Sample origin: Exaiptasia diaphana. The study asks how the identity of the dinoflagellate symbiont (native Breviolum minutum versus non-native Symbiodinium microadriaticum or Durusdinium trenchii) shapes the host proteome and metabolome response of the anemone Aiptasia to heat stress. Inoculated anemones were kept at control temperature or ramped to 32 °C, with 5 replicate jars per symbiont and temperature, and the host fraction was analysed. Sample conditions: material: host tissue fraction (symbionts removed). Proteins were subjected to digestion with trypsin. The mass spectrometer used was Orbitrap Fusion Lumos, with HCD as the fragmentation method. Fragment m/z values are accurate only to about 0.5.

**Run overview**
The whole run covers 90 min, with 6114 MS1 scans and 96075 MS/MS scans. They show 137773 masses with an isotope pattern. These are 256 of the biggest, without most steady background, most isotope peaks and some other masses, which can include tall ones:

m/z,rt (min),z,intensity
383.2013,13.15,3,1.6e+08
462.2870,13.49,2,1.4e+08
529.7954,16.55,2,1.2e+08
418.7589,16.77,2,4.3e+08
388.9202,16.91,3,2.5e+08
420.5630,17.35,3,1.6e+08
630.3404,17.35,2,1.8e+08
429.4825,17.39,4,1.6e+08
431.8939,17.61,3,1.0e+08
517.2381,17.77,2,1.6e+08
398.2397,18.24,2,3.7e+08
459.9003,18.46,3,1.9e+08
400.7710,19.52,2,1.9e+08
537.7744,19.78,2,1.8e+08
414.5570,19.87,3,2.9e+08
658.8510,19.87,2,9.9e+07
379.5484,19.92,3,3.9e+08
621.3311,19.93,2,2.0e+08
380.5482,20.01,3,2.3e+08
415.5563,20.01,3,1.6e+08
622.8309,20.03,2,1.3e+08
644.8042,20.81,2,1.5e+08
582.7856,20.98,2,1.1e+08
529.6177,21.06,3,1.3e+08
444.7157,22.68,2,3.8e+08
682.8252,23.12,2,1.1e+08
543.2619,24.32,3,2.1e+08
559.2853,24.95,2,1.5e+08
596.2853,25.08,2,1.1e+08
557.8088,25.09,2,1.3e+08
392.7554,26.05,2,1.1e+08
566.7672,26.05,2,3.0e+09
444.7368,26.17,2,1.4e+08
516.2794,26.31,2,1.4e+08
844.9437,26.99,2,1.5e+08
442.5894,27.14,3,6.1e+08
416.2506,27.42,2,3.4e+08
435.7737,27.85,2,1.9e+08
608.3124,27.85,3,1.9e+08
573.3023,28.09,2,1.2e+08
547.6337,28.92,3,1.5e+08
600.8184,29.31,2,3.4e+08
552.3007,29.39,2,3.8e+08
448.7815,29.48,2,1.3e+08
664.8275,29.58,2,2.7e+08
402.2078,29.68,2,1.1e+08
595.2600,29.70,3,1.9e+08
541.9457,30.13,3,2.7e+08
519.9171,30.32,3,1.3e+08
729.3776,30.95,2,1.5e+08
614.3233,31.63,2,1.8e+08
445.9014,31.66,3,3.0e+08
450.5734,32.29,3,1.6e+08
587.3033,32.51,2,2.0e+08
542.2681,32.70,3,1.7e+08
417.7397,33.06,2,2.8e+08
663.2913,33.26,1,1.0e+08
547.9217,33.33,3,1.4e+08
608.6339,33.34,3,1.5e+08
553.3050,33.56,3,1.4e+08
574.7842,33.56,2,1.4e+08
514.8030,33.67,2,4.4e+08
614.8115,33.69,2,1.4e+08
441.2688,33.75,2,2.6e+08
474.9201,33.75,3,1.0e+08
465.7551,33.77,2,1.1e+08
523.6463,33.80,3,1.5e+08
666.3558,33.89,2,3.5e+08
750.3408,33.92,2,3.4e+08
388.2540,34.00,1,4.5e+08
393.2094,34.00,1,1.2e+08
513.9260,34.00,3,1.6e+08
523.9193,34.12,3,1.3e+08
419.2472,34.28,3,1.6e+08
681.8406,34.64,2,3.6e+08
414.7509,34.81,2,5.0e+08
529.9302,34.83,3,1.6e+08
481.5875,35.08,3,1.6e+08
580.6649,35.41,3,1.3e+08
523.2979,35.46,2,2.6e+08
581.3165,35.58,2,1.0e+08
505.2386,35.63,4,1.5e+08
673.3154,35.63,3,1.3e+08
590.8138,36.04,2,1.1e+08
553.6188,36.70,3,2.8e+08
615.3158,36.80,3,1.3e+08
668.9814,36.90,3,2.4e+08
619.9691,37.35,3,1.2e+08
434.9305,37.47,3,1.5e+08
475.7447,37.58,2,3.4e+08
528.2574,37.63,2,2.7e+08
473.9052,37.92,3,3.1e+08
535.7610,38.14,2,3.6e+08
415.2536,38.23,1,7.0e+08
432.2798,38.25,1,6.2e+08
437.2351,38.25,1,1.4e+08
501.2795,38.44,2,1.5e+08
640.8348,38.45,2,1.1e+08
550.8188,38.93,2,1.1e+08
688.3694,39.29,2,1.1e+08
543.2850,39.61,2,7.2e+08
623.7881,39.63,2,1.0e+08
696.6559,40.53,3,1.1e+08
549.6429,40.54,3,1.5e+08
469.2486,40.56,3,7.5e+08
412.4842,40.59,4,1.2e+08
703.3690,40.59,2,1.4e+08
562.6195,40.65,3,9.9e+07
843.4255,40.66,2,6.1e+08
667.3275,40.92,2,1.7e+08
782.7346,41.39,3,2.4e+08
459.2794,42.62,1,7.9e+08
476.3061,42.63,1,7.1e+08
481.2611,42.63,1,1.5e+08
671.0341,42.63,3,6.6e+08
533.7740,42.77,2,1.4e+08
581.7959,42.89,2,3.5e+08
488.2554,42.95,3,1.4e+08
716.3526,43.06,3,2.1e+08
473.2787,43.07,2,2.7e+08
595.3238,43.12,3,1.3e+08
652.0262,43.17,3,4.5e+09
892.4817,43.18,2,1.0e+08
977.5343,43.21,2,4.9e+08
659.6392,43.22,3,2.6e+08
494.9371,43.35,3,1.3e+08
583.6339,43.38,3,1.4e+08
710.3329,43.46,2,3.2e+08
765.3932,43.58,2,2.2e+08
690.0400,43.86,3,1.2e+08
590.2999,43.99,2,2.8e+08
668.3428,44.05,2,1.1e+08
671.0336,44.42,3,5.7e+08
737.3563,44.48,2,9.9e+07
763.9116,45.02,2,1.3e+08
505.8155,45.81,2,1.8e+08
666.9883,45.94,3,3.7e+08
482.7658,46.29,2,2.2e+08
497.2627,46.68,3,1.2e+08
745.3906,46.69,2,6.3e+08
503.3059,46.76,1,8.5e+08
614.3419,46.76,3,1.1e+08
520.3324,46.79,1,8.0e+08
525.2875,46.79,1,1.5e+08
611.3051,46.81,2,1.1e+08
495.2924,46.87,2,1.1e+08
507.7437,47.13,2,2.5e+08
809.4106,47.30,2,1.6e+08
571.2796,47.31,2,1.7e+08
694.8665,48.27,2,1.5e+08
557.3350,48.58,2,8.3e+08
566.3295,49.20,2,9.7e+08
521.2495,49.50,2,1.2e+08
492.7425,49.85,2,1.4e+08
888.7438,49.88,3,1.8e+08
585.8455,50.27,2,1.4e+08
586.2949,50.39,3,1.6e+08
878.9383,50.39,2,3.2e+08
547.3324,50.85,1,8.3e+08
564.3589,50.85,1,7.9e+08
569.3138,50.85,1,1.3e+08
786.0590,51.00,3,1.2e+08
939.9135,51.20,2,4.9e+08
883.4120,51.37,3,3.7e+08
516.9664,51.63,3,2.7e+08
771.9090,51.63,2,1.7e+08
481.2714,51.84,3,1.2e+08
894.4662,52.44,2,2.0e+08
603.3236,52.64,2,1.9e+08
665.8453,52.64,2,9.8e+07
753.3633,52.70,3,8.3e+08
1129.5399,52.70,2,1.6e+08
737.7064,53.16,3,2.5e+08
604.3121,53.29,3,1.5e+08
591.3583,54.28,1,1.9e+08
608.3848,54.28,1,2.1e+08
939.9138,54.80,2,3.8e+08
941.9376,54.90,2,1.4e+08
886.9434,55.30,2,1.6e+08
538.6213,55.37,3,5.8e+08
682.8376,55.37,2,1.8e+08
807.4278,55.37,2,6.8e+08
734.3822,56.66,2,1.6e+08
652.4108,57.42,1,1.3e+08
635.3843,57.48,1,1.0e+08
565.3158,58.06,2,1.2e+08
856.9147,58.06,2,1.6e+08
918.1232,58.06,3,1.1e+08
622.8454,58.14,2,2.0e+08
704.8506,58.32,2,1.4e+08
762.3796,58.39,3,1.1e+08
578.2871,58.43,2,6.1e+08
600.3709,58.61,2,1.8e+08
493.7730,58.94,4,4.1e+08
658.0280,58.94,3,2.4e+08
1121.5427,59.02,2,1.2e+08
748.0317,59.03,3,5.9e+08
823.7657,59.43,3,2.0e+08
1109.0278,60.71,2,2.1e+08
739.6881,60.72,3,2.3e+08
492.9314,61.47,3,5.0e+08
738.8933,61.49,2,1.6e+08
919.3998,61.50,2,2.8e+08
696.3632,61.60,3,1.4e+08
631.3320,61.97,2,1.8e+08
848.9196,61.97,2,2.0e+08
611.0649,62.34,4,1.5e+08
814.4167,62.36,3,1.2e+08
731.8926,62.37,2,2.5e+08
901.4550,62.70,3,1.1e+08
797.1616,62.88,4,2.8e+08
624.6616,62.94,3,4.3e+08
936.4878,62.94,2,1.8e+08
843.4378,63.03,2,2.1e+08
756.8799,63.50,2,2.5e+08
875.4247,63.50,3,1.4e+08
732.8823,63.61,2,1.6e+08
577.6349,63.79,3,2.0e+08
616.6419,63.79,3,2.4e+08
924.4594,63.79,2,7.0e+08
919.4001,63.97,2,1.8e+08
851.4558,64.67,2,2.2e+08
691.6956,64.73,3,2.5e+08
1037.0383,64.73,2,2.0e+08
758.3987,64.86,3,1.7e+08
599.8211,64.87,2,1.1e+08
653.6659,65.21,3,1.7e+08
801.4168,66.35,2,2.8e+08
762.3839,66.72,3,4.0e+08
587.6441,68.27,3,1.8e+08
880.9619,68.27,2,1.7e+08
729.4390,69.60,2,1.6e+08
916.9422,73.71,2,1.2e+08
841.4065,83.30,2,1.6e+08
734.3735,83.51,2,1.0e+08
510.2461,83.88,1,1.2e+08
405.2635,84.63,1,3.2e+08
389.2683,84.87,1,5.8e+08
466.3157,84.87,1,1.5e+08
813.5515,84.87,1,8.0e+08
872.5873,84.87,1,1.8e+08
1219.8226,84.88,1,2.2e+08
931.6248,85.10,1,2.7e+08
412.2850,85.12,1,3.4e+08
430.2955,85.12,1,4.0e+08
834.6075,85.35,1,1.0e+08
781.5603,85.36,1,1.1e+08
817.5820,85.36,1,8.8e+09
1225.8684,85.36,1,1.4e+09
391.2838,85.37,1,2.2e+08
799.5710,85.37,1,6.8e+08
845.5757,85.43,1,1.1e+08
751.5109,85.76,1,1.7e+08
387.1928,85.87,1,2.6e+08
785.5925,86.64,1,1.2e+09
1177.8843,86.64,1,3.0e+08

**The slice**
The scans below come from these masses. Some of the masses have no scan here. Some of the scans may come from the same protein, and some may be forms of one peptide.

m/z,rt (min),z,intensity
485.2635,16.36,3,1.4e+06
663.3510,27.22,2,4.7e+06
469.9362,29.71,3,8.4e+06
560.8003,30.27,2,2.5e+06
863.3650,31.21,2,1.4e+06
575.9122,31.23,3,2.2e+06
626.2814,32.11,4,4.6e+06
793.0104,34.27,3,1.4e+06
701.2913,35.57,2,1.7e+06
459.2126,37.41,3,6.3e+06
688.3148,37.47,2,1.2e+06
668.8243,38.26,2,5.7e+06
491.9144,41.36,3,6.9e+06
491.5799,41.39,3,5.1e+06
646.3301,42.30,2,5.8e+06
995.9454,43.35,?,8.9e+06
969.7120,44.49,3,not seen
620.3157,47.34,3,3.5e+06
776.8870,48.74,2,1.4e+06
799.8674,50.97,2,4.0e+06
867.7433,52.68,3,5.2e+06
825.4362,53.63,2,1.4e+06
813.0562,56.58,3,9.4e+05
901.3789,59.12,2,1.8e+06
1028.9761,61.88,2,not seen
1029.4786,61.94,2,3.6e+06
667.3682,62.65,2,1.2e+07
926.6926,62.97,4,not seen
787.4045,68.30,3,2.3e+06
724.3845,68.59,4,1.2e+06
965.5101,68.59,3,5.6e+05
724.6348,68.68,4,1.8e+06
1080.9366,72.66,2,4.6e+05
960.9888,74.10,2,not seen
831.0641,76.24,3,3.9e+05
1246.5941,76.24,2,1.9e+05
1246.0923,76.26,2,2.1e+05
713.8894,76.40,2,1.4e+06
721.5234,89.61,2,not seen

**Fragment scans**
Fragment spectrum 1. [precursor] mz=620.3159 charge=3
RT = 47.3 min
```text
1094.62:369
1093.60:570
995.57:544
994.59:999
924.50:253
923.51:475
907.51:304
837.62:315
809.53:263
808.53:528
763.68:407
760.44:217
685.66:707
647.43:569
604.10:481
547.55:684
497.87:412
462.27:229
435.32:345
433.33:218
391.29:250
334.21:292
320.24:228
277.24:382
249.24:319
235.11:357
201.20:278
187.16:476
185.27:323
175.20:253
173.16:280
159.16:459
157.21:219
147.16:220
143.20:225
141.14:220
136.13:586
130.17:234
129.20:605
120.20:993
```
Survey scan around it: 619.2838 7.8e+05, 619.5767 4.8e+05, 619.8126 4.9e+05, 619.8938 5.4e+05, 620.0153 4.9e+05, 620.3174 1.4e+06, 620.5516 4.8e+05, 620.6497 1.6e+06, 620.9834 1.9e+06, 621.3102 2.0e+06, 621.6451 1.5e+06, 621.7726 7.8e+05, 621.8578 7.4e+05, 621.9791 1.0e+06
Top candidate: GEFGVYLVADGTSKPYR 0.99
Peak assignments: y1 at 175.20; y3 at 435.32; y7 at 808.53; y8 at 923.51; y9 at 994.59; y9^2 at 497.87; y10 at 1093.60; y10^2 at 547.55; y11^2 at 604.10; y12^2 at 685.66; y14^2 at 763.68; b2 at 187.16; b3 at 334.21; b4 at 391.29; b8^2 at 433.33; y1-H2O at 157.21; y2-H2O at 320.24; a2 at 159.16; y8^2 or a5 at 462.27; immonium F at 120.20; immonium Y at 136.13; y7 iso1 at 809.53; y8 iso1 at 924.50; y9 iso1 at 995.57; y10 iso1 at 1094.62

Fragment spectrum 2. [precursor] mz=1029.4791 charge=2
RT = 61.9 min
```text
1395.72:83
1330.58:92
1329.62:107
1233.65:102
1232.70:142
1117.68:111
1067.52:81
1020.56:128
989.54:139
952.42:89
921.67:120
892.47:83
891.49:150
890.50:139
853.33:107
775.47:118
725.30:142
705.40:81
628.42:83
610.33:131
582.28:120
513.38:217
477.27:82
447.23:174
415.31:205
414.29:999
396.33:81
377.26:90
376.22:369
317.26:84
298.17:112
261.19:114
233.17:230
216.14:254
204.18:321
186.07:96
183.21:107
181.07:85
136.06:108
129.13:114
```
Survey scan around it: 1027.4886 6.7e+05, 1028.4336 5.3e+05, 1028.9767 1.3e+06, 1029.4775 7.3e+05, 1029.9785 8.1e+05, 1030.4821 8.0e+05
Top candidate: SQPYDAYDQVDFDVPIGK with an M+1 precursor 0.99
Peak assignments: y2 at 204.18; y3 at 317.26; y4 at 414.29; y5 at 513.38; y6 at 628.42; y7 at 775.47; y8 at 890.50; y9 at 989.54; y10 at 1117.68; y11 at 1232.70; y12 at 1395.72; y16^2 at 921.67; b2 at 216.14; y1-H2O at 129.13; y2-H2O at 186.07; y4-H2O at 396.33; y6-H2O at 610.33; immonium Y at 136.06; y4 iso1 at 415.31; y11 iso1 at 1233.65

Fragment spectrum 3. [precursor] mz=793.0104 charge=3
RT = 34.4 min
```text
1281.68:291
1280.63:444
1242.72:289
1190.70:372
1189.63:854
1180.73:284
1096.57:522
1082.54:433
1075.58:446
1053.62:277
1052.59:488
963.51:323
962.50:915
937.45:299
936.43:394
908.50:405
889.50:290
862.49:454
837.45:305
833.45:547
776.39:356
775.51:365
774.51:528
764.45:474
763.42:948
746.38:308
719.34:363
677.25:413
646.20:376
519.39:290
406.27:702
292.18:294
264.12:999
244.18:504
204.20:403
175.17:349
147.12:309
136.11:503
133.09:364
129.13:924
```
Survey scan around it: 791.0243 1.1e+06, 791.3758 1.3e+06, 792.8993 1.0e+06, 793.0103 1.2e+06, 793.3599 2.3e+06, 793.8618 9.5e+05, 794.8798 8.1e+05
Top candidate: IDRYEC[Carbamidomethyl]VC[Carbamidomethyl]PTGYVGNQC[Carbamidomethyl]ER with an M+1 precursor 0.90
Peak assignments: y1 at 175.17; y6 at 763.42; y7 at 862.49; y9 at 1082.54; y11 at 1280.63; b5 at 677.25; b6 at 837.45; b7 at 936.43; b8 at 1096.57; immonium Y at 136.11; y6 iso1 at 764.45; b7 iso1 at 937.45; y11 iso1 at 1281.68

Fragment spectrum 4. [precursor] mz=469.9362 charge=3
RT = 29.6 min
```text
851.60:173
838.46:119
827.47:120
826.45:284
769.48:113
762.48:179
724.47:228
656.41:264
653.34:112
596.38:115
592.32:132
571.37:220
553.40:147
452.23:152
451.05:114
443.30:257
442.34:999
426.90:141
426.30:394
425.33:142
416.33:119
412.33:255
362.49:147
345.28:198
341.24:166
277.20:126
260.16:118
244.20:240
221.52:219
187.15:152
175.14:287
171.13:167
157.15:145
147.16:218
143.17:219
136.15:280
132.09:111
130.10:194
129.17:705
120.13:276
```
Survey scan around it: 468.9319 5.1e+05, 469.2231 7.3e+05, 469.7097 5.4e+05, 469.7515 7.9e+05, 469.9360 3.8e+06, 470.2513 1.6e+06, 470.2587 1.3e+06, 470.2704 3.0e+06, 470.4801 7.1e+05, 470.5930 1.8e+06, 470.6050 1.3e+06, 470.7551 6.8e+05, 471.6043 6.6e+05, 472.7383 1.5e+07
Top candidate: no peptide assigned

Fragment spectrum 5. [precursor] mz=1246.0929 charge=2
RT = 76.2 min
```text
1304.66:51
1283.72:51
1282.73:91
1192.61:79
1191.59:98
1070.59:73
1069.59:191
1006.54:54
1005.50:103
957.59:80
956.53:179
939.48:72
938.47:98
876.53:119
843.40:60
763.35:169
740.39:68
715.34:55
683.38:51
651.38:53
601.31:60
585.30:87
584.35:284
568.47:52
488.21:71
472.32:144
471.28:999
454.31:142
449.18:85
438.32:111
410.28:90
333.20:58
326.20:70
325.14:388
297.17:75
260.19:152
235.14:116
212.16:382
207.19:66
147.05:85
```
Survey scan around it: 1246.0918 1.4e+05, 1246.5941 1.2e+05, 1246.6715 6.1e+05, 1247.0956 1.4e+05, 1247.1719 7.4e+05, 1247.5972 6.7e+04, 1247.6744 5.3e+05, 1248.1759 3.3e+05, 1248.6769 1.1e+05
Top candidate: AYVDIDANDPILWEIGGSNDWK 0.90
Peak assignments: y1 at 147.05; y2 at 333.20; y7 at 763.35; y8 at 876.53; y9 at 1005.50; y10 at 1191.59; y11 at 1304.66; b2 at 235.14; b4 at 449.18; y17-H2O^2 at 956.53; b12-H2O at 1282.73; a2 at 207.19; y9 iso1 at 1006.54; y10 iso1 at 1192.61

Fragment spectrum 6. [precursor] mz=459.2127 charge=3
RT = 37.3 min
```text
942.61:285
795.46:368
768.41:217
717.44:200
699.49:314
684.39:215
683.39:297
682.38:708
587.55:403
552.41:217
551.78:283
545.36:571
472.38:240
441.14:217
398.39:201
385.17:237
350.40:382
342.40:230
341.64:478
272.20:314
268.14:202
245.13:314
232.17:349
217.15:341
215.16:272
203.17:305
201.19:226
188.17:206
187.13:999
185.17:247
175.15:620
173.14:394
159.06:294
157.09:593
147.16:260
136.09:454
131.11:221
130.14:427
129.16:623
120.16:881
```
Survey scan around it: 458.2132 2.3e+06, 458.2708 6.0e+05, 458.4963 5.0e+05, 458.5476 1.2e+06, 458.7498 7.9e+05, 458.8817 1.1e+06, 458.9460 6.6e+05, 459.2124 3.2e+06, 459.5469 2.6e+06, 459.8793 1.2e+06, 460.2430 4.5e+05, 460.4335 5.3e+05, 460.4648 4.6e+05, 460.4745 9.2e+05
Top candidate: SDAC[Carbamidomethyl]FLHC[Carbamidomethyl]LPR 0.99
Peak assignments: y1 at 175.15; y2 at 272.20; y3 at 385.17; y4 at 545.36; y5 at 682.38; y5^2 at 341.64; y6 at 795.46; y6^2 at 398.39; y7 at 942.61; y8^2 at 551.78; y9^2 at 587.55; b2 at 203.17; y1-H2O at 157.09; b2-H2O at 185.17; immonium F at 120.16; y5 iso1 at 683.39

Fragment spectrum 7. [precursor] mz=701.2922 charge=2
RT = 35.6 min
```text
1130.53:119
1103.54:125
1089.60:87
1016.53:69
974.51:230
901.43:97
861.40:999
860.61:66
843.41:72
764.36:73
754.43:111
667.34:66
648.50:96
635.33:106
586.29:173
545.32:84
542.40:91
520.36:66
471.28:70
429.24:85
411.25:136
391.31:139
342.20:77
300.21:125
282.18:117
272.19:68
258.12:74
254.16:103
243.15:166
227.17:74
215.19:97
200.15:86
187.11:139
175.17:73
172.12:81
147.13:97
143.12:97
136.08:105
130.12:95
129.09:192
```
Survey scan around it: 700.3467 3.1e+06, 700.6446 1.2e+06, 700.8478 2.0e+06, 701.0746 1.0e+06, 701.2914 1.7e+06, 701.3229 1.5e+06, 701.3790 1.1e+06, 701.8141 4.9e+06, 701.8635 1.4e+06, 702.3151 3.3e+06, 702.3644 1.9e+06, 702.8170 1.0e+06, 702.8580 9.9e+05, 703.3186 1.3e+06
Top candidate: DGVNDFSC[Carbamidomethyl]SC[Carbamidomethyl]IK 0.99
Peak assignments: y1 at 147.13; y5 at 667.34; y6 at 754.43; y7 at 901.43; y8 at 1016.53; y9 at 1130.53; b3 at 272.19; y1-H2O at 129.09; y2-NH3 at 243.15; b3-H2O at 254.16

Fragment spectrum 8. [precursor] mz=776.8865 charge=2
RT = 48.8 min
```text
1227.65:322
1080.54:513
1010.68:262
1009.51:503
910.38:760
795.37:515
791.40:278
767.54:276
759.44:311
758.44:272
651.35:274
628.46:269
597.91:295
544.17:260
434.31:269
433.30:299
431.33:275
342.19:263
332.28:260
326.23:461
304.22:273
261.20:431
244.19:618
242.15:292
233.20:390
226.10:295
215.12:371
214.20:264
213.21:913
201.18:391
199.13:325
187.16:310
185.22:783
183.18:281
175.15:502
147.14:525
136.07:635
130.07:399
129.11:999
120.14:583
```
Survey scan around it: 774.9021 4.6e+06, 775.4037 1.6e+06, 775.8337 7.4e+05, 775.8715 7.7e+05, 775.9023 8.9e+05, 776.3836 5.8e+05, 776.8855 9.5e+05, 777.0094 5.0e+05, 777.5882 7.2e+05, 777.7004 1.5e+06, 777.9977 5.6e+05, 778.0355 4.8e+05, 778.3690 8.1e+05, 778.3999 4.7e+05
Top candidate: LVLFAVDGSSQC[Carbamidomethyl]EK 0.99
Peak assignments: y1 at 147.14; y5 at 651.35; y7 at 795.37; y8 at 910.38; y9 at 1009.51; y10 at 1080.54; y11 at 1227.65; b2 at 213.21; b3 at 326.23; b7 at 758.44; y1-H2O at 129.11; a2 at 185.22; immonium F at 120.14; y9 iso1 at 1010.68

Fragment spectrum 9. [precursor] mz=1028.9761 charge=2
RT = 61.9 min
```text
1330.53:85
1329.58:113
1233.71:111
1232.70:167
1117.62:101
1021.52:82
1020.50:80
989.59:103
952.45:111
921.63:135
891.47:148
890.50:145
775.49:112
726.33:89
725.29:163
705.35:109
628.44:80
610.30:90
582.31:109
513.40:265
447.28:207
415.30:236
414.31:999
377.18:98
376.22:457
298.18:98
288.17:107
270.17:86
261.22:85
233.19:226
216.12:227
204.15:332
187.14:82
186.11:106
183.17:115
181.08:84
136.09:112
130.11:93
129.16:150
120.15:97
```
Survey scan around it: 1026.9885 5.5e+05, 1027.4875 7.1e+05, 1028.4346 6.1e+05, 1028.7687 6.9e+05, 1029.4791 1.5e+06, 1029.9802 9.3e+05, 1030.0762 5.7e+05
Top candidate: SQPYDAYDQVDFDVPIGK 0.99
Peak assignments: y2 at 204.15; y4 at 414.31; y5 at 513.40; y6 at 628.44; y7 at 775.49; y8 at 890.50; y9 at 989.59; y10 at 1117.62; y11 at 1232.70; y16^2 at 921.63; b2 at 216.12; y1-H2O at 129.16; y2-H2O at 186.11; y6-H2O at 610.30; immonium F at 120.15; immonium Y at 136.09; y4 iso1 at 415.30; y11 iso1 at 1233.71

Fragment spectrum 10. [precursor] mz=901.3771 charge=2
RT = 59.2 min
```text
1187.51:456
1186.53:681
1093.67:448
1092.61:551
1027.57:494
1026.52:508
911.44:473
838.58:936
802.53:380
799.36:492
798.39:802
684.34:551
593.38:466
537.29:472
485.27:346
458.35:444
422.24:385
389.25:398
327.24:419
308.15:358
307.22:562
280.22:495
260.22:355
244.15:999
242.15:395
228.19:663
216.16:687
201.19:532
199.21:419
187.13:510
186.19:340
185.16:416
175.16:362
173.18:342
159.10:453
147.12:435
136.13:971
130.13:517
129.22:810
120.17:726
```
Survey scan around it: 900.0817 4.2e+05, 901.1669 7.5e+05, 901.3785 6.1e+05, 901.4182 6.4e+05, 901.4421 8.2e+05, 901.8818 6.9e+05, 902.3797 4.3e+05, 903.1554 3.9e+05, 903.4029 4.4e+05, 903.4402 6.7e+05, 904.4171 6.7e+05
Top candidate: GWTGTLC[Carbamidomethyl]DINFDDC[Carbamidomethyl]K 0.99
Peak assignments: y1 at 147.12; y2 at 307.22; y3 at 422.24; y4 at 537.29; y5 at 684.34; y6 at 798.39; y7 at 911.44; y8 at 1026.52; y9 at 1186.53; b2 at 244.15; y1-H2O at 129.22; b3-H2O at 327.24; b5-H2O at 485.27; a2 at 216.16; immonium F at 120.17; immonium W at 159.10; y6 iso1 at 799.36; y9 iso1 at 1187.51

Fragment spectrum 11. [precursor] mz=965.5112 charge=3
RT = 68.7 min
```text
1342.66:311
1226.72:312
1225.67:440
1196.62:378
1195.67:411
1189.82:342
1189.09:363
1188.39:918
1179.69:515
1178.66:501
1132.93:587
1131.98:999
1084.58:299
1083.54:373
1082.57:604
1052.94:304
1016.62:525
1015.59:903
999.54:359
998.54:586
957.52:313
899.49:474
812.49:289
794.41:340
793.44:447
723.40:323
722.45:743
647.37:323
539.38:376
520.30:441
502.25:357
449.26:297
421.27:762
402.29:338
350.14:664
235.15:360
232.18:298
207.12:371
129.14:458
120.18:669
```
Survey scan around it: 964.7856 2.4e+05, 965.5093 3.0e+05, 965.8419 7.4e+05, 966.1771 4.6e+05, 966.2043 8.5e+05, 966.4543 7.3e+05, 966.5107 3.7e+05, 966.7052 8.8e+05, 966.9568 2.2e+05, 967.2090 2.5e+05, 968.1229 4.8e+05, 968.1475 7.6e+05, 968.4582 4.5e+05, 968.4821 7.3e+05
Top candidate: SFDAVIGEQIKDTLAKYPENILSSQK 0.90
Peak assignments: y4 at 449.26; y9 at 1015.59; y10 at 1178.66; y20^2 at 1131.98; y21^2 at 1188.39; b2 at 235.15; b3 at 350.14; b4 at 421.27; b5 at 520.30; y1-H2O at 129.14; b5-H2O at 502.25; a2 at 207.12; immonium F at 120.18; y9 iso1 at 1016.62

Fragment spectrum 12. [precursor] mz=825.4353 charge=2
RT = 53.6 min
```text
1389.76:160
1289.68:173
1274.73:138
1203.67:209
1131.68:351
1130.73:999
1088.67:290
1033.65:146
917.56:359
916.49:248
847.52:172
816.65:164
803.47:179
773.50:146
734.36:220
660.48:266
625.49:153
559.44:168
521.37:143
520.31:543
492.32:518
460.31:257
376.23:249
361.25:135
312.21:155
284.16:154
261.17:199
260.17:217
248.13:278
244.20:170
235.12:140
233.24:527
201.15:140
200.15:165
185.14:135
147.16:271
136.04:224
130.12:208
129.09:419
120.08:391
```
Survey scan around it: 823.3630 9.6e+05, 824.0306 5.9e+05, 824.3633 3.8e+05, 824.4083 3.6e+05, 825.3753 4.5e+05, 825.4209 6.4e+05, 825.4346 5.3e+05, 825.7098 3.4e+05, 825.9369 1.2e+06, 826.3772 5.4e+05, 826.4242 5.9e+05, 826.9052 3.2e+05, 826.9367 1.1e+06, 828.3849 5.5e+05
Top candidate: [Gln->pyro-Glu]-QSLAHPWISGGTALTK 0.99
Peak assignments: y1 at 147.16; y2 at 248.13; y3 at 361.25; y8 at 734.36; y9 at 847.52; y10 at 1033.65; y11 at 1130.73; b3 at 312.21; b5 at 520.31; b7 at 803.47; b8 at 916.49; b11^2 at 559.44; b13 at 1289.68; y1-H2O at 129.09; y12-H2O^2 at 625.49; a3 at 284.16; a5 at 492.32; parent-H2O^2 at 816.65; b5 iso1 at 521.37; y11 iso1 at 1131.68

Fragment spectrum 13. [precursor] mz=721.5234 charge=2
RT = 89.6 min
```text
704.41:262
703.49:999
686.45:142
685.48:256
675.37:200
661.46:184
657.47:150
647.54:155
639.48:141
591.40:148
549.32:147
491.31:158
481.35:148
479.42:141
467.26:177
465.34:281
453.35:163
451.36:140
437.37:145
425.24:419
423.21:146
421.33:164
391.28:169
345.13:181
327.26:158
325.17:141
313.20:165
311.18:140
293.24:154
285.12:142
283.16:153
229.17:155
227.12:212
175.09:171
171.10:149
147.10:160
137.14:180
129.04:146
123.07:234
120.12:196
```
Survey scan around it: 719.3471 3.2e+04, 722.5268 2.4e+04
Top candidate: unassigned

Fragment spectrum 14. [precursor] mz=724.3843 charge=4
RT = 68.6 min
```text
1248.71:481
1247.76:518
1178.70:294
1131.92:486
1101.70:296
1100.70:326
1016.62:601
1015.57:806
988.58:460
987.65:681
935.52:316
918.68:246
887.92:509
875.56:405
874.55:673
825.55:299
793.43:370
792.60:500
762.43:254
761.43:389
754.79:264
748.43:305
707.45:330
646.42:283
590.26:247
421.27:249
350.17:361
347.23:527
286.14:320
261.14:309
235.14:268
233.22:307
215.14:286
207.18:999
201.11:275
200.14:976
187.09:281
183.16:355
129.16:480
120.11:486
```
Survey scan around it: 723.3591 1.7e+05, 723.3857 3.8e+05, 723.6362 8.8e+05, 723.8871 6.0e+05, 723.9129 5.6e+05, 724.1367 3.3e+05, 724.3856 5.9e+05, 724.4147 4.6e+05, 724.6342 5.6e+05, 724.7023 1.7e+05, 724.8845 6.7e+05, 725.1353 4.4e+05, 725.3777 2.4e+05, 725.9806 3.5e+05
Same neutral mass as scan 11, in a different charge state and at about the same time. Shared peaks include scan 11's b2, b3, b4, y9, y10 and y20^2.
Top candidate: SFDAVIGEQIKDTLAKYPENILSSQK 0.90
Peak assignments: y9 at 1015.57; y10 at 1178.70; y10^2 at 590.26; y20^2 at 1131.92; y20^3 at 754.79; y21^3 at 792.60; y22^3 at 825.55; y24^3 at 887.92; b2 at 235.14; b3 at 350.17; b4 at 421.27; y1-H2O at 129.16; a2 at 207.18; immonium F at 120.11; y9 iso1 at 1016.62

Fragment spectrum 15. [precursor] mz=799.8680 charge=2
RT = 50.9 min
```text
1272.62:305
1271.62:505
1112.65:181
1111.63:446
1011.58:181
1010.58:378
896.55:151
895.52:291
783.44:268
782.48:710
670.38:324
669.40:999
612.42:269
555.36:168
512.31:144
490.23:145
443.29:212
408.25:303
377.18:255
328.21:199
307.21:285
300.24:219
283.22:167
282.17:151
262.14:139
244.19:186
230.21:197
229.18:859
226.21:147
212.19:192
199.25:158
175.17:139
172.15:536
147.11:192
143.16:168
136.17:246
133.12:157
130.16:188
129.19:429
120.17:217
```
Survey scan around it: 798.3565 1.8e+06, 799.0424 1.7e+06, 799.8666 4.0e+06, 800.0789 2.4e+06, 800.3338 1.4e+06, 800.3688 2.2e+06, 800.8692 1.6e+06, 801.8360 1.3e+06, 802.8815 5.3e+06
Top candidate: NGGVC[Carbamidomethyl]TDIIGGFTC[Carbamidomethyl]K 0.99
Peak assignments: y1 at 147.11; y2 at 307.21; y3 at 408.25; y4 at 555.36; y5 at 612.42; y6 at 669.40; y7 at 782.48; y8 at 895.52; y9 at 1010.58; y10 at 1111.63; y11 at 1271.62; b2 at 172.15; b3 at 229.18; b4 at 328.21; y1-H2O at 129.19; b3-NH3 at 212.19; a4 at 300.24; immonium F at 120.17; y6 iso1 at 670.38; y7 iso1 at 783.44; y8 iso1 at 896.55; y9 iso1 at 1011.58; y10 iso1 at 1112.65; y11 iso1 at 1272.62

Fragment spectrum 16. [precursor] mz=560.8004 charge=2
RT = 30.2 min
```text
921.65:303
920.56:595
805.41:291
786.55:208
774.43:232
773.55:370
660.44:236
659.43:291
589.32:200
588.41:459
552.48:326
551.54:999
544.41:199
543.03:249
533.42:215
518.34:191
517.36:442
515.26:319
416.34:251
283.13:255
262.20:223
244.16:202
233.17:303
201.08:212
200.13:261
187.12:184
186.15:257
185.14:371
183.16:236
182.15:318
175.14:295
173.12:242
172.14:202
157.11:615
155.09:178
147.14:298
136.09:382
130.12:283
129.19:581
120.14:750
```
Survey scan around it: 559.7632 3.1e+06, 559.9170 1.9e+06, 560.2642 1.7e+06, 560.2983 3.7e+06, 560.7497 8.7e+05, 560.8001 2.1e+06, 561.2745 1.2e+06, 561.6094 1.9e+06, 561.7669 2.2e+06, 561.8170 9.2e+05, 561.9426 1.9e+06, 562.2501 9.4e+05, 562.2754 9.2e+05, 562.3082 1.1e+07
Top candidate: QAFNAATAIGR with an M+1 precursor 0.99
Peak assignments: y1 at 175.14; y4 at 416.34; y5 at 517.36; y6 at 588.41; y7 at 659.43; y8 at 773.55; y9 at 920.56; b2 at 200.13; y1-H2O at 157.11; b2-H2O at 182.15; b5-NH3 at 515.26; a2 at 172.14; parent-H2O^2 at 551.54; immonium F at 120.14; y5 iso1 at 518.34; y6 iso1 at 589.32; y8 iso1 at 774.43; y9 iso1 at 921.65

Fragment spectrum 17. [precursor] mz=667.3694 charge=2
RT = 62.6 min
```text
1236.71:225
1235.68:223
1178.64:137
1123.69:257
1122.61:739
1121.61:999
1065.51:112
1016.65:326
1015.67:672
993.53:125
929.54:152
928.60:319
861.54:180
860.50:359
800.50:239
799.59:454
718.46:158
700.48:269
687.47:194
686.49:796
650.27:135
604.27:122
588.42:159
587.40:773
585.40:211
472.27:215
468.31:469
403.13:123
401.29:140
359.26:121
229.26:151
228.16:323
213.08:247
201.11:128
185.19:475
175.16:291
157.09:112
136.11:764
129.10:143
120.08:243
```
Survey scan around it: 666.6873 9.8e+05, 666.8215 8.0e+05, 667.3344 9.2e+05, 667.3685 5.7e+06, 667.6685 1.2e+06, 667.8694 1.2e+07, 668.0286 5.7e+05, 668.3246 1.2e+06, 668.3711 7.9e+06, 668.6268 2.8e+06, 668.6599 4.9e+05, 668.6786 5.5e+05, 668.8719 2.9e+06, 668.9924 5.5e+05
Top candidate: VLGGFC[Carbamidomethyl]DIILAR 0.99
Peak assignments: y1 at 175.16; y3 at 359.26; y4 at 472.27; y5 at 585.40; y6 at 700.48; y7 at 860.50; y10 at 1121.61; b2 at 213.08; y1-H2O at 157.09; y2-H2O at 228.16; a2 at 185.19; immonium F at 120.08; y7 iso1 at 861.54; y10 iso1 at 1122.61

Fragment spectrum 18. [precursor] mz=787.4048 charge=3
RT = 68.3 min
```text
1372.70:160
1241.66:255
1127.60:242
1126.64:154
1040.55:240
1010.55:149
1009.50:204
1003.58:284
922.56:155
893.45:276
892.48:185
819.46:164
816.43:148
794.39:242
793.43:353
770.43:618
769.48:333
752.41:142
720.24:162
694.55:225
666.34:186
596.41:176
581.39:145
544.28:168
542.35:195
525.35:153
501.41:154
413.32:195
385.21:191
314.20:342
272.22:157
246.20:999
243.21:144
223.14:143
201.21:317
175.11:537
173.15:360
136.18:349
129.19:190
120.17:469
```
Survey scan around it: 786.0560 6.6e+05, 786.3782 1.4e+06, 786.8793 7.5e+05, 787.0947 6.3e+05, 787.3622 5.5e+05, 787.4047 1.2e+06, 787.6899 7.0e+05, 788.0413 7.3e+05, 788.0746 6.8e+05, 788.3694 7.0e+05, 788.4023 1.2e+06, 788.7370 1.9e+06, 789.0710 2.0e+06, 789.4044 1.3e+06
Top candidate: KYELGEVLGSGAFSEVIFASEK 0.90
Peak assignments: y5 at 581.39; y6 at 694.55; y7 at 793.43; y8 at 922.56; y9 at 1009.50; b7 at 819.46; y1-H2O at 129.19; b6 or b14^2 at 720.24; immonium F at 120.17; immonium Y at 136.18; y9 iso1 at 1010.55

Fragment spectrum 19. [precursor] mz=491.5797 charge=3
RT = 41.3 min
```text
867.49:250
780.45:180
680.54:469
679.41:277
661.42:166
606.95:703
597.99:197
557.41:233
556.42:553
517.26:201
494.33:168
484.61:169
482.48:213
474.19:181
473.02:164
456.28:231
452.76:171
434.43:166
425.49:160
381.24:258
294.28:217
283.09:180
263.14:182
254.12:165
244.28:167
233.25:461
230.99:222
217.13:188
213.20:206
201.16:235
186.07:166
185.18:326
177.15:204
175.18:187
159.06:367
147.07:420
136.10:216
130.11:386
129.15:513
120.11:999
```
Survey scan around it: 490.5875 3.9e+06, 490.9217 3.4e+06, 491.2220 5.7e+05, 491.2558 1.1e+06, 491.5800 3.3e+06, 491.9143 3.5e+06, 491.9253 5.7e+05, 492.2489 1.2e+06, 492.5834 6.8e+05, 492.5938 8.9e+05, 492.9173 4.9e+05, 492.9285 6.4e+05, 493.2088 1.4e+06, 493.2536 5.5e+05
Top candidate: LFDDDSTGKISFK 0.99
Peak assignments: y1 at 147.07; y2 at 294.28; y3 at 381.24; y4 at 494.33; y6 at 679.41; y7 at 780.45; y8 at 867.49; y8^2 at 434.43; y11^2 at 606.95; y12^2 at 680.54; y1-H2O at 129.15; y6-H2O at 661.42; a2 at 233.25; immonium F at 120.11

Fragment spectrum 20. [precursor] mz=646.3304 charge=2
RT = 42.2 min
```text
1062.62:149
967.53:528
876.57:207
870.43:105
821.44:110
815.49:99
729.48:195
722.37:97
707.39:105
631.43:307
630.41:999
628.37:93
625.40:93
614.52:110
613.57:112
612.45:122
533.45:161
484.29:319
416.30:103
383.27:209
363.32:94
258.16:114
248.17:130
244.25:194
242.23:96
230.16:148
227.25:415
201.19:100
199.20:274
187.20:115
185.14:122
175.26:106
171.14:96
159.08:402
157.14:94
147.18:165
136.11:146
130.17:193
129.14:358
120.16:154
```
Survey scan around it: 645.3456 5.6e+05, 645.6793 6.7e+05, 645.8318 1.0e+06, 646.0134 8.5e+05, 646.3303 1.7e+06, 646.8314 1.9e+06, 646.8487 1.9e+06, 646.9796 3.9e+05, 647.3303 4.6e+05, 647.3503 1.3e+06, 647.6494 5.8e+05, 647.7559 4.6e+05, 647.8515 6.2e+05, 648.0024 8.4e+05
Top candidate: TGAGEFVPGLDTK 0.99
Peak assignments: y1 at 147.18; y2 at 248.17; y3 at 363.32; y5 at 533.45; y6 at 630.41; y7 at 729.48; y8 at 876.57; y10 at 1062.62; b2 at 159.08; b3 at 230.16; b5 at 416.30; y1-H2O at 129.14; immonium F at 120.16; y6 iso1 at 631.43

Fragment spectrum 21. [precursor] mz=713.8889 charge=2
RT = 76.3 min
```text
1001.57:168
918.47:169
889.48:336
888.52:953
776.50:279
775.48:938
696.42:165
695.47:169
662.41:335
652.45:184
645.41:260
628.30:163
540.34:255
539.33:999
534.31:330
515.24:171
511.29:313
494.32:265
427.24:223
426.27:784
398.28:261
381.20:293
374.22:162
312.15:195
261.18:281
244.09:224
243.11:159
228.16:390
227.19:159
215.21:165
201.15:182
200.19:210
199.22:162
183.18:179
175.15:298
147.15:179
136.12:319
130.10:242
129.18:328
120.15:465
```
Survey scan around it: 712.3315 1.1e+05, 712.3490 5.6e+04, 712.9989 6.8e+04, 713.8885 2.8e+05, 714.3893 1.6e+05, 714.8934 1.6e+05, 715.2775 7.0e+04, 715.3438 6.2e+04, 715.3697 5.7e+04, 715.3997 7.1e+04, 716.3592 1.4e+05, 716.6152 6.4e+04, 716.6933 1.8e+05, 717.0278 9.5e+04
Top candidate: [Gln->pyro-Glu]-QSLNIILQC[Carbamidomethyl]LNK 0.99
Peak assignments: y1 at 147.15; y2 at 261.18; y3 at 374.22; y4 at 534.31; y5 at 662.41; y6 at 775.48; y7 at 888.52; y8 at 1001.57; b2 at 199.22; b3 at 312.15; b4 at 426.27; b5 at 539.33; b6 at 652.45; y1-H2O at 129.18; y2-H2O at 243.11; y2-NH3 at 244.09; y5-NH3 at 645.41; a4 at 398.28; a5 at 511.29; b4 iso1 at 427.24; b5 iso1 at 540.34; y6 iso1 at 776.50; y7 iso1 at 889.48

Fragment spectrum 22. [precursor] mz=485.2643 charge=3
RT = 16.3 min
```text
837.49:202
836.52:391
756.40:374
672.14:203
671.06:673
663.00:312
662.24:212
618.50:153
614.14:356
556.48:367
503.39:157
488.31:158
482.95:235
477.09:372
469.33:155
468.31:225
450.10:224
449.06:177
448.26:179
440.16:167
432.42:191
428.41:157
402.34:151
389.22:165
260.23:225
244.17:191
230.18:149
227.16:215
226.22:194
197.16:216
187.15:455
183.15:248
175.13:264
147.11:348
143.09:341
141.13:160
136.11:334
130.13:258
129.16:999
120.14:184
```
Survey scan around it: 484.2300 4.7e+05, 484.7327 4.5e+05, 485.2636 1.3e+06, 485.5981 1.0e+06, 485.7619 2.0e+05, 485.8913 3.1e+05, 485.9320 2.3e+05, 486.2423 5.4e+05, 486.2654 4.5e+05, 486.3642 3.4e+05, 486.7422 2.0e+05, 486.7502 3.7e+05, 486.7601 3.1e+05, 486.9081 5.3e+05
Top candidate: LNDFKGYQVNKK 0.99
Peak assignments: y1 at 147.11; y3 at 389.22; y4 at 488.31; y7 at 836.52; y8^2 at 482.95; y9^2 at 556.48; y10^2 at 614.14; y11^2 at 671.06; b5 at 618.50; y1-H2O at 129.16; immonium F at 120.14; immonium Y at 136.11; y7 iso1 at 837.49

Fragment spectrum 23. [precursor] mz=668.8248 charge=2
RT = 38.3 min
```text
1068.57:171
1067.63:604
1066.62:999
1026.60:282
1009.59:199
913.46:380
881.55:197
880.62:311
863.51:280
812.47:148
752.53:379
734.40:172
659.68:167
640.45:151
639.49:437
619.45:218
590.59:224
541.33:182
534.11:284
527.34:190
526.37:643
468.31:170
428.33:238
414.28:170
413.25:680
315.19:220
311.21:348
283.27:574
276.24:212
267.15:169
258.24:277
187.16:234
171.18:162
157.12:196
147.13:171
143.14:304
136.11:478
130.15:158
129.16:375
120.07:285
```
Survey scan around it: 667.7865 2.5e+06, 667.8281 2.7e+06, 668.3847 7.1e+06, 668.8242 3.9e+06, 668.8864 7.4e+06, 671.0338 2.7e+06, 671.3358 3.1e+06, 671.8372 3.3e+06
Top candidate: YFITADSAGYTK 0.90
Peak assignments: y1 at 147.13; y4 at 468.31; y8 at 812.47; y9 at 913.46; y10 at 1026.60; b2 at 311.21; y1-H2O at 129.16; y10-NH3 at 1009.59; a2 at 283.27; parent-H2O^2 at 659.68; immonium F at 120.07

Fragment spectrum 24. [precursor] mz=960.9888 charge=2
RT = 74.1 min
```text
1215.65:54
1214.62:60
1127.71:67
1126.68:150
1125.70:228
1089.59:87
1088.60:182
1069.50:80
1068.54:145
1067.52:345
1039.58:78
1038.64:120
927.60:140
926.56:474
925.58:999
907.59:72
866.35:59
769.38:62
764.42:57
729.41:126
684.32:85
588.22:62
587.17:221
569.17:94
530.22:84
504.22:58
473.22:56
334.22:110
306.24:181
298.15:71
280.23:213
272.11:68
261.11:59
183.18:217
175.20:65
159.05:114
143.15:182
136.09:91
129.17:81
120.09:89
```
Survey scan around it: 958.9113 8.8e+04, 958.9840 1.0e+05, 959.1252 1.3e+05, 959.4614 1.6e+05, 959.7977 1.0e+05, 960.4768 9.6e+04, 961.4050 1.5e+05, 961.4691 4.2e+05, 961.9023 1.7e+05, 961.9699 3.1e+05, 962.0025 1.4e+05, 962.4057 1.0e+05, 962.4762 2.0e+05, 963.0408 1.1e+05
Top candidate: no confident match

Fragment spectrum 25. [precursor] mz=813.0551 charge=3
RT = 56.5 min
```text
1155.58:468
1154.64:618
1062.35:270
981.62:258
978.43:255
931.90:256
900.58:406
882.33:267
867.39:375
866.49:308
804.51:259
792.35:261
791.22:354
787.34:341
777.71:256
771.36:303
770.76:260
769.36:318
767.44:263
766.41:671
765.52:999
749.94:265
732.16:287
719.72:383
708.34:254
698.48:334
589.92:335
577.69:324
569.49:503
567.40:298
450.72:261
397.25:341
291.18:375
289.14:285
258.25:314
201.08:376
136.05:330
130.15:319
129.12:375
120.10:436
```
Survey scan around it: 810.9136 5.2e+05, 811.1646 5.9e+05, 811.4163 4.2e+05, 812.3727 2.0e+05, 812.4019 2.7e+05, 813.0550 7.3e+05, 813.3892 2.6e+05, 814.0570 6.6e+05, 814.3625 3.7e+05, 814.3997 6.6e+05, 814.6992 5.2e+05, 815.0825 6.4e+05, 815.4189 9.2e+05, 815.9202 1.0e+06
Top candidate: EVADEGDALVAGGVC[Carbamidomethyl]QTPTYLSGK 0.90
Peak assignments: y3 at 291.18; y5 at 567.40; y7 at 765.52; y8 at 866.49; y10 at 1154.64; y14^2 at 719.72; b8 at 787.34; b9 at 900.58; b9^2 at 450.72; y1-H2O at 129.12; b4-H2O at 397.25; b10-H2O at 981.62; b16-H2O^2 at 777.71; a2 at 201.08; y15^2 or b8-H2O at 769.36; immonium Y at 136.05; y10 iso1 at 1155.58

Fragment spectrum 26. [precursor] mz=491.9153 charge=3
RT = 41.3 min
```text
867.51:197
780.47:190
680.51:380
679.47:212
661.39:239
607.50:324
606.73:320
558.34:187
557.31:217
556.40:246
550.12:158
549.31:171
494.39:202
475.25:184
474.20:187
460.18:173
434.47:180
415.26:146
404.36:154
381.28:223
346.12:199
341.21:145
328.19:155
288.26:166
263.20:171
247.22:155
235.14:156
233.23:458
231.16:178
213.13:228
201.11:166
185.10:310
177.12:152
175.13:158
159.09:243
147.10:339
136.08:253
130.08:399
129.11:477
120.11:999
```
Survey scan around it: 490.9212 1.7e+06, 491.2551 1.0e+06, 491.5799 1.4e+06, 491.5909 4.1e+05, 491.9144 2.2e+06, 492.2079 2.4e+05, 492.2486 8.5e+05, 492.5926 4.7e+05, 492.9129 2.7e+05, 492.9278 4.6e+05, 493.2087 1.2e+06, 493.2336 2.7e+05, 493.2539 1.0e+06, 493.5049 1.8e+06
Top candidate: LFDDDSTGKISFK with an M+1 precursor 0.98
Peak assignments: y1 at 147.10; y3 at 381.28; y4 at 494.39; y6 at 679.47; y7 at 780.47; y8 at 867.51; y8^2 at 434.47; y10^2 at 549.31; y11^2 at 606.73; y12^2 at 680.51; y1-H2O at 129.11; a2 at 233.23; immonium F at 120.11

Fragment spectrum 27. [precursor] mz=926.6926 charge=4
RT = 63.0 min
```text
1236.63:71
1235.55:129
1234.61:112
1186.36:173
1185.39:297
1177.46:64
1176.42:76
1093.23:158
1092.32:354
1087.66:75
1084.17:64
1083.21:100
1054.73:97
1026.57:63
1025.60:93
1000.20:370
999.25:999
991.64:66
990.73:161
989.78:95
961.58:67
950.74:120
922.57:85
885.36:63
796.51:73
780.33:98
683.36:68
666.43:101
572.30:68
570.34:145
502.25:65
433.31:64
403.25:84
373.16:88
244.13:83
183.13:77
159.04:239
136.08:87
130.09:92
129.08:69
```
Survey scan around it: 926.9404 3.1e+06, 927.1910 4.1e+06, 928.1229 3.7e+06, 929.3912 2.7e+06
Top candidate: SGEEVDYSTGPIVWGEPGTNGQHAFYQLIHQGTK with an M+1 precursor 0.85; or SGEEVDYSTGPIVWGEPGTN[Deamidated]GQHAFYQLIHQGTK 0.05
Deamidation and a 13C precursor both add about 1 Da.
Peak assignments for the first candidate: y4 at 433.31; y5 at 570.34; y6 at 683.36; y7 at 796.51; y9 at 1087.66; y17^2 at 950.74; y18^2 at 999.25; y20^2 at 1092.32; y21^2 at 1185.39; b4 at 403.25; b5 at 502.25; b7 at 780.33; b12 at 1235.55; y1-H2O at 129.08; y1-NH3 at 130.09; y19-H2O^2 at 1054.73; y20-H2O^2 at 1083.21; y6-NH3 or y18^3 at 666.43; y10 or y22^2 at 1234.61; immonium Y at 136.08; immonium W at 159.04; b12 iso1 at 1236.63

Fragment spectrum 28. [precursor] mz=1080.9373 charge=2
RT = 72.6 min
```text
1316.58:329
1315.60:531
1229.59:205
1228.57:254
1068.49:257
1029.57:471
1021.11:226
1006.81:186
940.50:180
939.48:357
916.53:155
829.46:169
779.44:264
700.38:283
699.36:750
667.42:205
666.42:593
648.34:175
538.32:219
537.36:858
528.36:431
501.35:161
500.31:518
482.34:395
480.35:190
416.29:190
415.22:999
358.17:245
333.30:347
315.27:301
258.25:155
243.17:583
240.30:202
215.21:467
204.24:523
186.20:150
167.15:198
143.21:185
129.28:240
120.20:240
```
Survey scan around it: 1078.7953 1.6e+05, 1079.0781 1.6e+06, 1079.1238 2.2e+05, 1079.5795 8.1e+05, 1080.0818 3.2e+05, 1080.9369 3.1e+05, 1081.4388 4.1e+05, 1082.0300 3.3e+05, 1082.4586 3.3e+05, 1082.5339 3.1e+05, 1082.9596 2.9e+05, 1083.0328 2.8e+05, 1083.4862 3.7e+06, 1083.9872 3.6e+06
Top candidate: C[Pyro-carbamidomethyl]VDGINGFSC[Carbamidomethyl]EC[Carbamidomethyl]IEGFEGK 0.75; or another sequence or form 0.25
Peak assignments: y2 at 204.24; y3 at 333.30; y4 at 480.35; y5 at 537.36; y6 at 666.42; y7 at 779.44; y8 at 939.48; y9 at 1068.49; y10 at 1228.57; y11 at 1315.60; b2 at 243.17; b3 at 358.17; b4 at 415.22; b5 at 528.36; b7 at 699.36; y1-H2O at 129.28; y2-H2O at 186.20; y3-H2O at 315.27; y6-H2O at 648.34; b8-NH3 at 829.46; b9-NH3 at 916.53; a2 at 215.21; a5 at 500.31; immonium F at 120.20; b4 iso1 at 416.29; y5 iso1 at 538.32; y6 iso1 at 667.42; b7 iso1 at 700.38; y8 iso1 at 940.50; y10 iso1 at 1229.59; y11 iso1 at 1316.58

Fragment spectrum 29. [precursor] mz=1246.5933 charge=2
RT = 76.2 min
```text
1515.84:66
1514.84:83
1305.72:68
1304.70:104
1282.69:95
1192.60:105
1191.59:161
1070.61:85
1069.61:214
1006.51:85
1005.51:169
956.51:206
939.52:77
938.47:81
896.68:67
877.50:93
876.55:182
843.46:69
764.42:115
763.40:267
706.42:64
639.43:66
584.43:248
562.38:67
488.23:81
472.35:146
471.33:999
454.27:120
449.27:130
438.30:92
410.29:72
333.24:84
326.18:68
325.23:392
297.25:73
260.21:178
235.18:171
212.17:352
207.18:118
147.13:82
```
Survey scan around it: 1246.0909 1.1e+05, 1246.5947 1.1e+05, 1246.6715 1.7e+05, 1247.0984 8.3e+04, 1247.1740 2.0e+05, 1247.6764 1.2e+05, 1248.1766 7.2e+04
Top candidate: AYVDIDANDPILWEIGGSNDWK with an M+1 precursor 0.99
Peak assignments: y1 at 147.13; y2 at 333.24; y6 at 706.42; y7 at 763.40; y8 at 876.55; y9 at 1005.51; y10 at 1191.59; y11 at 1304.70; y13 at 1514.84; b2 at 235.18; b4 at 449.27; y17-H2O^2 at 956.51; b12-H2O at 1282.69; a2 at 207.18; y7 iso1 at 764.42; y8 iso1 at 877.50; y9 iso1 at 1006.51; y10 iso1 at 1192.60; y11 iso1 at 1305.72; y13 iso1 at 1515.84

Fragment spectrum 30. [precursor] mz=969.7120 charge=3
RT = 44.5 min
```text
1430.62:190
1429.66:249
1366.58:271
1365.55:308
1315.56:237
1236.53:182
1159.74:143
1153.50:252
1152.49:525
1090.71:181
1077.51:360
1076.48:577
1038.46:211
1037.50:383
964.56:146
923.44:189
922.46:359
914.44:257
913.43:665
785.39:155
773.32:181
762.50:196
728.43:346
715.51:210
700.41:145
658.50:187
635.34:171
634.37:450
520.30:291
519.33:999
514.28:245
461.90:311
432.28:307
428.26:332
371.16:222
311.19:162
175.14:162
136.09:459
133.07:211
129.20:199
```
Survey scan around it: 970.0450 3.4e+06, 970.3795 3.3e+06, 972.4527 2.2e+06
Top candidate: C[Carbamidomethyl]N[Ammonia-loss]LGYHGQYC[Carbamidomethyl]EINYDDC[Carbamidomethyl]KDSPC[Carbamidomethyl]R 0.70; or another sequence or form 0.30
Peak assignments: y1 at 175.14; y3 at 432.28; y4 at 519.33; y5 at 634.37; y6 at 762.50; y7 at 922.46; y7^2 at 461.90; y8 at 1037.50; y9 at 1152.49; y10 at 1315.56; y10^2 at 658.50; y11 at 1429.66; y11^2 at 715.51; y17^2 at 1090.71; y18^3 at 773.32; b3 at 371.16; b4 at 428.26; b6 at 728.43; b7 at 785.39; b8 at 913.43; b9 at 1076.48; b10 at 1236.53; b11 at 1365.55; a1 at 133.07; a6 at 700.41; immonium Y at 136.09; y4 iso1 at 520.30; y5 iso1 at 635.34; b8 iso1 at 914.44; y7 iso1 at 923.44; y8 iso1 at 1038.46; b9 iso1 at 1077.51; y9 iso1 at 1153.50; b11 iso1 at 1366.58; y11 iso1 at 1430.62

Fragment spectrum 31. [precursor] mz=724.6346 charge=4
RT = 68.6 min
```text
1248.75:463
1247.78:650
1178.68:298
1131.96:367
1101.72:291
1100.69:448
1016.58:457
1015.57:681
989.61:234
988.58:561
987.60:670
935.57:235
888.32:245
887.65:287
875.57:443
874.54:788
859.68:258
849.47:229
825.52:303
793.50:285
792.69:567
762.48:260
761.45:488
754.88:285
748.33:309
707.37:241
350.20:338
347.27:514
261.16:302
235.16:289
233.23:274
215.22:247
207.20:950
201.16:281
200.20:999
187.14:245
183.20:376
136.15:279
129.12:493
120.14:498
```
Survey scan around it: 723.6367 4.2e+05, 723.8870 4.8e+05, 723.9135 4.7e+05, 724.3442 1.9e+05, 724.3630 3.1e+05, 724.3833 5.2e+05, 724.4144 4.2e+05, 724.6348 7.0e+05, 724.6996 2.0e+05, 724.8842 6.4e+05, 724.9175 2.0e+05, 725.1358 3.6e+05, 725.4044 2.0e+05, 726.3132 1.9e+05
Top candidate: SFDAVIGEQIKDTLAKYPENILSSQK with an M+1 precursor 0.85; or another sequence or form 0.15
Peak assignments: y9 at 1015.57; y10 at 1178.68; y20^2 at 1131.96; y20^3 at 754.88; y21^3 at 792.69; y22^3 at 825.52; y23^3 at 849.47; y24^3 at 887.65; b2 at 235.16; b3 at 350.20; b24^3 at 874.54; y1-H2O at 129.12; a2 at 207.20; immonium F at 120.14; immonium Y at 136.15; y9 iso1 at 1016.58

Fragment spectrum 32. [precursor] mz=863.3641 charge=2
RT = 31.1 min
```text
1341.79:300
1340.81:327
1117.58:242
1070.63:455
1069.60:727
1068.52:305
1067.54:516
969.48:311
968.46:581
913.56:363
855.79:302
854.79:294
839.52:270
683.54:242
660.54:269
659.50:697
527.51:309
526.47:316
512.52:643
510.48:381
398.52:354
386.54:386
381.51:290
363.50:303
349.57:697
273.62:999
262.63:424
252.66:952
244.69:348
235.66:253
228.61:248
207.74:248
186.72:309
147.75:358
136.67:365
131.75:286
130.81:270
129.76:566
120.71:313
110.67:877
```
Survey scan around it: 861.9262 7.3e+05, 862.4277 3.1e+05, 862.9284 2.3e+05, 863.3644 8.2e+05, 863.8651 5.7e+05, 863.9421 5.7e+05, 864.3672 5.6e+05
Top candidate: HNEEVDDEVFYSDK 0.99
Peak assignments: y2 at 262.63; y3 at 349.57; y4 at 512.52; y5 at 659.50; y9 at 1117.58; b3 at 381.51; b4 at 510.48; b7 at 839.52; b8 at 968.46; b9 at 1067.54; b3-H2O at 363.50; parent-H2O^2 at 854.79; y5 iso1 at 660.54; b8 iso1 at 969.48; b9 iso1 at 1068.52

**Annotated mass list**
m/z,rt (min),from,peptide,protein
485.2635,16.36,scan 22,LNDFKGYQVNKK,ornithine carbamoyltransferase (A0A913WZX6)
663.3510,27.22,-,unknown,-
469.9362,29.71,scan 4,unknown,-
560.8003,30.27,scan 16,QAFNAATAIGR with an M+1 precursor,Protein kinase domain-containing protein (A0A913XG78)
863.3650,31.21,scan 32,HNEEVDDEVFYSDK,ornithine carbamoyltransferase (A0A913WZX6)
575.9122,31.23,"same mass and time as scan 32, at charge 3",HNEEVDDEVFYSDK,ornithine carbamoyltransferase (A0A913WZX6)
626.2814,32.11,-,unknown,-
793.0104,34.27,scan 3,IDRYEC[Carbamidomethyl]VC[Carbamidomethyl]PTGYVGNQC[Carbamidomethyl]ER with an M+1 precursor,EGF-like domain-containing protein (A0A913YL76)
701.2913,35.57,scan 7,DGVNDFSC[Carbamidomethyl]SC[Carbamidomethyl]IK,EGF-like domain-containing protein (A0A913YL76)
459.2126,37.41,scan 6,SDAC[Carbamidomethyl]FLHC[Carbamidomethyl]LPR,ornithine carbamoyltransferase (A0A913WZX6)
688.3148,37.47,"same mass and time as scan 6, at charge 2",SDAC[Carbamidomethyl]FLHC[Carbamidomethyl]LPR,ornithine carbamoyltransferase (A0A913WZX6)
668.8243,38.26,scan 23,YFITADSAGYTK,Uncharacterized protein (A0A913X1Z5)
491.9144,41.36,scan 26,LFDDDSTGKISFK with an M+1 precursor,EF-hand domain-containing protein (A0A913XLZ5)
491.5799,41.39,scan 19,LFDDDSTGKISFK,EF-hand domain-containing protein (A0A913XLZ5)
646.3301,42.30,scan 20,TGAGEFVPGLDTK,Uncharacterized protein (A0A913X1Z5)
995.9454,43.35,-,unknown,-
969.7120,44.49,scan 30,C[Carbamidomethyl]N[Ammonia-loss]LGYHGQYC[Carbamidomethyl]EINYDDC[Carbamidomethyl]KDSPC[Carbamidomethyl]R (uncertain),"EGF-like domain-containing protein (A0A913YL76), if the peptide is right"
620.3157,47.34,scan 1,GEFGVYLVADGTSKPYR,Complex I-49kD (A0A913XCQ7)
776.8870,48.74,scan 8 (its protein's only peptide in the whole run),LVLFAVDGSSQC[Carbamidomethyl]EK,UspA domain-containing protein (A0A913WXR5) (rests on one peptide)
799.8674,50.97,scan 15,NGGVC[Carbamidomethyl]TDIIGGFTC[Carbamidomethyl]K,EGF-like domain-containing protein (A0A913YL76)
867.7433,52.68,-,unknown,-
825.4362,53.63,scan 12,[Gln->pyro-Glu]-QSLAHPWISGGTALTK,Protein kinase domain-containing protein (A0A913XG78)
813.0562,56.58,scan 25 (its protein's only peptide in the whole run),EVADEGDALVAGGVC[Carbamidomethyl]QTPTYLSGK,Hcy-binding domain-containing protein (A0A913XQT4) (rests on one peptide)
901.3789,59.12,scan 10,GWTGTLC[Carbamidomethyl]DINFDDC[Carbamidomethyl]K,EGF-like domain-containing protein (A0A913YL76)
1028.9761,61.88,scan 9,SQPYDAYDQVDFDVPIGK,Complex I-49kD (A0A913XCQ7)
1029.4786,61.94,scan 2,SQPYDAYDQVDFDVPIGK with an M+1 precursor,Complex I-49kD (A0A913XCQ7)
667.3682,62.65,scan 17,VLGGFC[Carbamidomethyl]DIILAR,ornithine carbamoyltransferase (A0A913WZX6)
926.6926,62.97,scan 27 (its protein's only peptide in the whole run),SGEEVDYSTGPIVWGEPGTNGQHAFYQLIHQGTK with an M+1 precursor,Glucose-6-phosphate isomerase (A0A913XTH5) (rests on one peptide)
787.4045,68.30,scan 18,KYELGEVLGSGAFSEVIFASEK,Protein kinase domain-containing protein (A0A913XG78)
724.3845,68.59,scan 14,SFDAVIGEQIKDTLAKYPENILSSQK,Uncharacterized protein (A0A913YJN9)
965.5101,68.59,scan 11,SFDAVIGEQIKDTLAKYPENILSSQK,Uncharacterized protein (A0A913YJN9)
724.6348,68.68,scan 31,SFDAVIGEQIKDTLAKYPENILSSQK with an M+1 precursor,Uncharacterized protein (A0A913YJN9)
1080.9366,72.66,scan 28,C[Pyro-carbamidomethyl]VDGINGFSC[Carbamidomethyl]EC[Carbamidomethyl]IEGFEGK (uncertain),"EGF-like domain-containing protein (A0A913YL76), if the peptide is right"
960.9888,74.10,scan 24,unknown,-
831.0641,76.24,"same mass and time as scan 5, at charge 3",AYVDIDANDPILWEIGGSNDWK,Uncharacterized protein (A0A913YJN9)
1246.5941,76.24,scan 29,AYVDIDANDPILWEIGGSNDWK with an M+1 precursor,Uncharacterized protein (A0A913YJN9)
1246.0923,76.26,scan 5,AYVDIDANDPILWEIGGSNDWK,Uncharacterized protein (A0A913YJN9)
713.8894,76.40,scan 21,[Gln->pyro-Glu]-QSLNIILQC[Carbamidomethyl]LNK,Complex I-49kD (A0A913XCQ7)
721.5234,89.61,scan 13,unknown,-

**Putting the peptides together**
- Scans 1, 2, 9 and 21: 3 peptides of Complex I-49kD (A0A913XCQ7). These scans cover residues 310-327, 344-355 and 410-426 of its 468 residues.
- Scans 3, 7, 10 and 15: 4 peptides of EGF-like domain-containing protein (A0A913YL76). These scans cover residues 1090-1104, 1592-1603, 1756-1770 and 4568-4586 of its 4843 residues. Scans 28 and 30 may belong here too.
- Scans 5, 11, 14, 29 and 31: 2 peptides of Uncharacterized protein (A0A913YJN9). These scans cover residues 180-205 and 451-472 of its 530 residues.
- Scans 6, 17, 22 and 32: 4 peptides of ornithine carbamoyltransferase (A0A913WZX6). These scans cover residues 145-156, 293-304 and 311-335 of its 369 residues.
- Scans 12, 16 and 18: 3 peptides of Protein kinase domain-containing protein (A0A913XG78). These scans cover residues 68-89, 317-332 and 353-363 of its 380 residues.
- Scans 20 and 23: 2 peptides of Uncharacterized protein (A0A913X1Z5). These scans cover residues 175-187 and 347-358 of its 361 residues.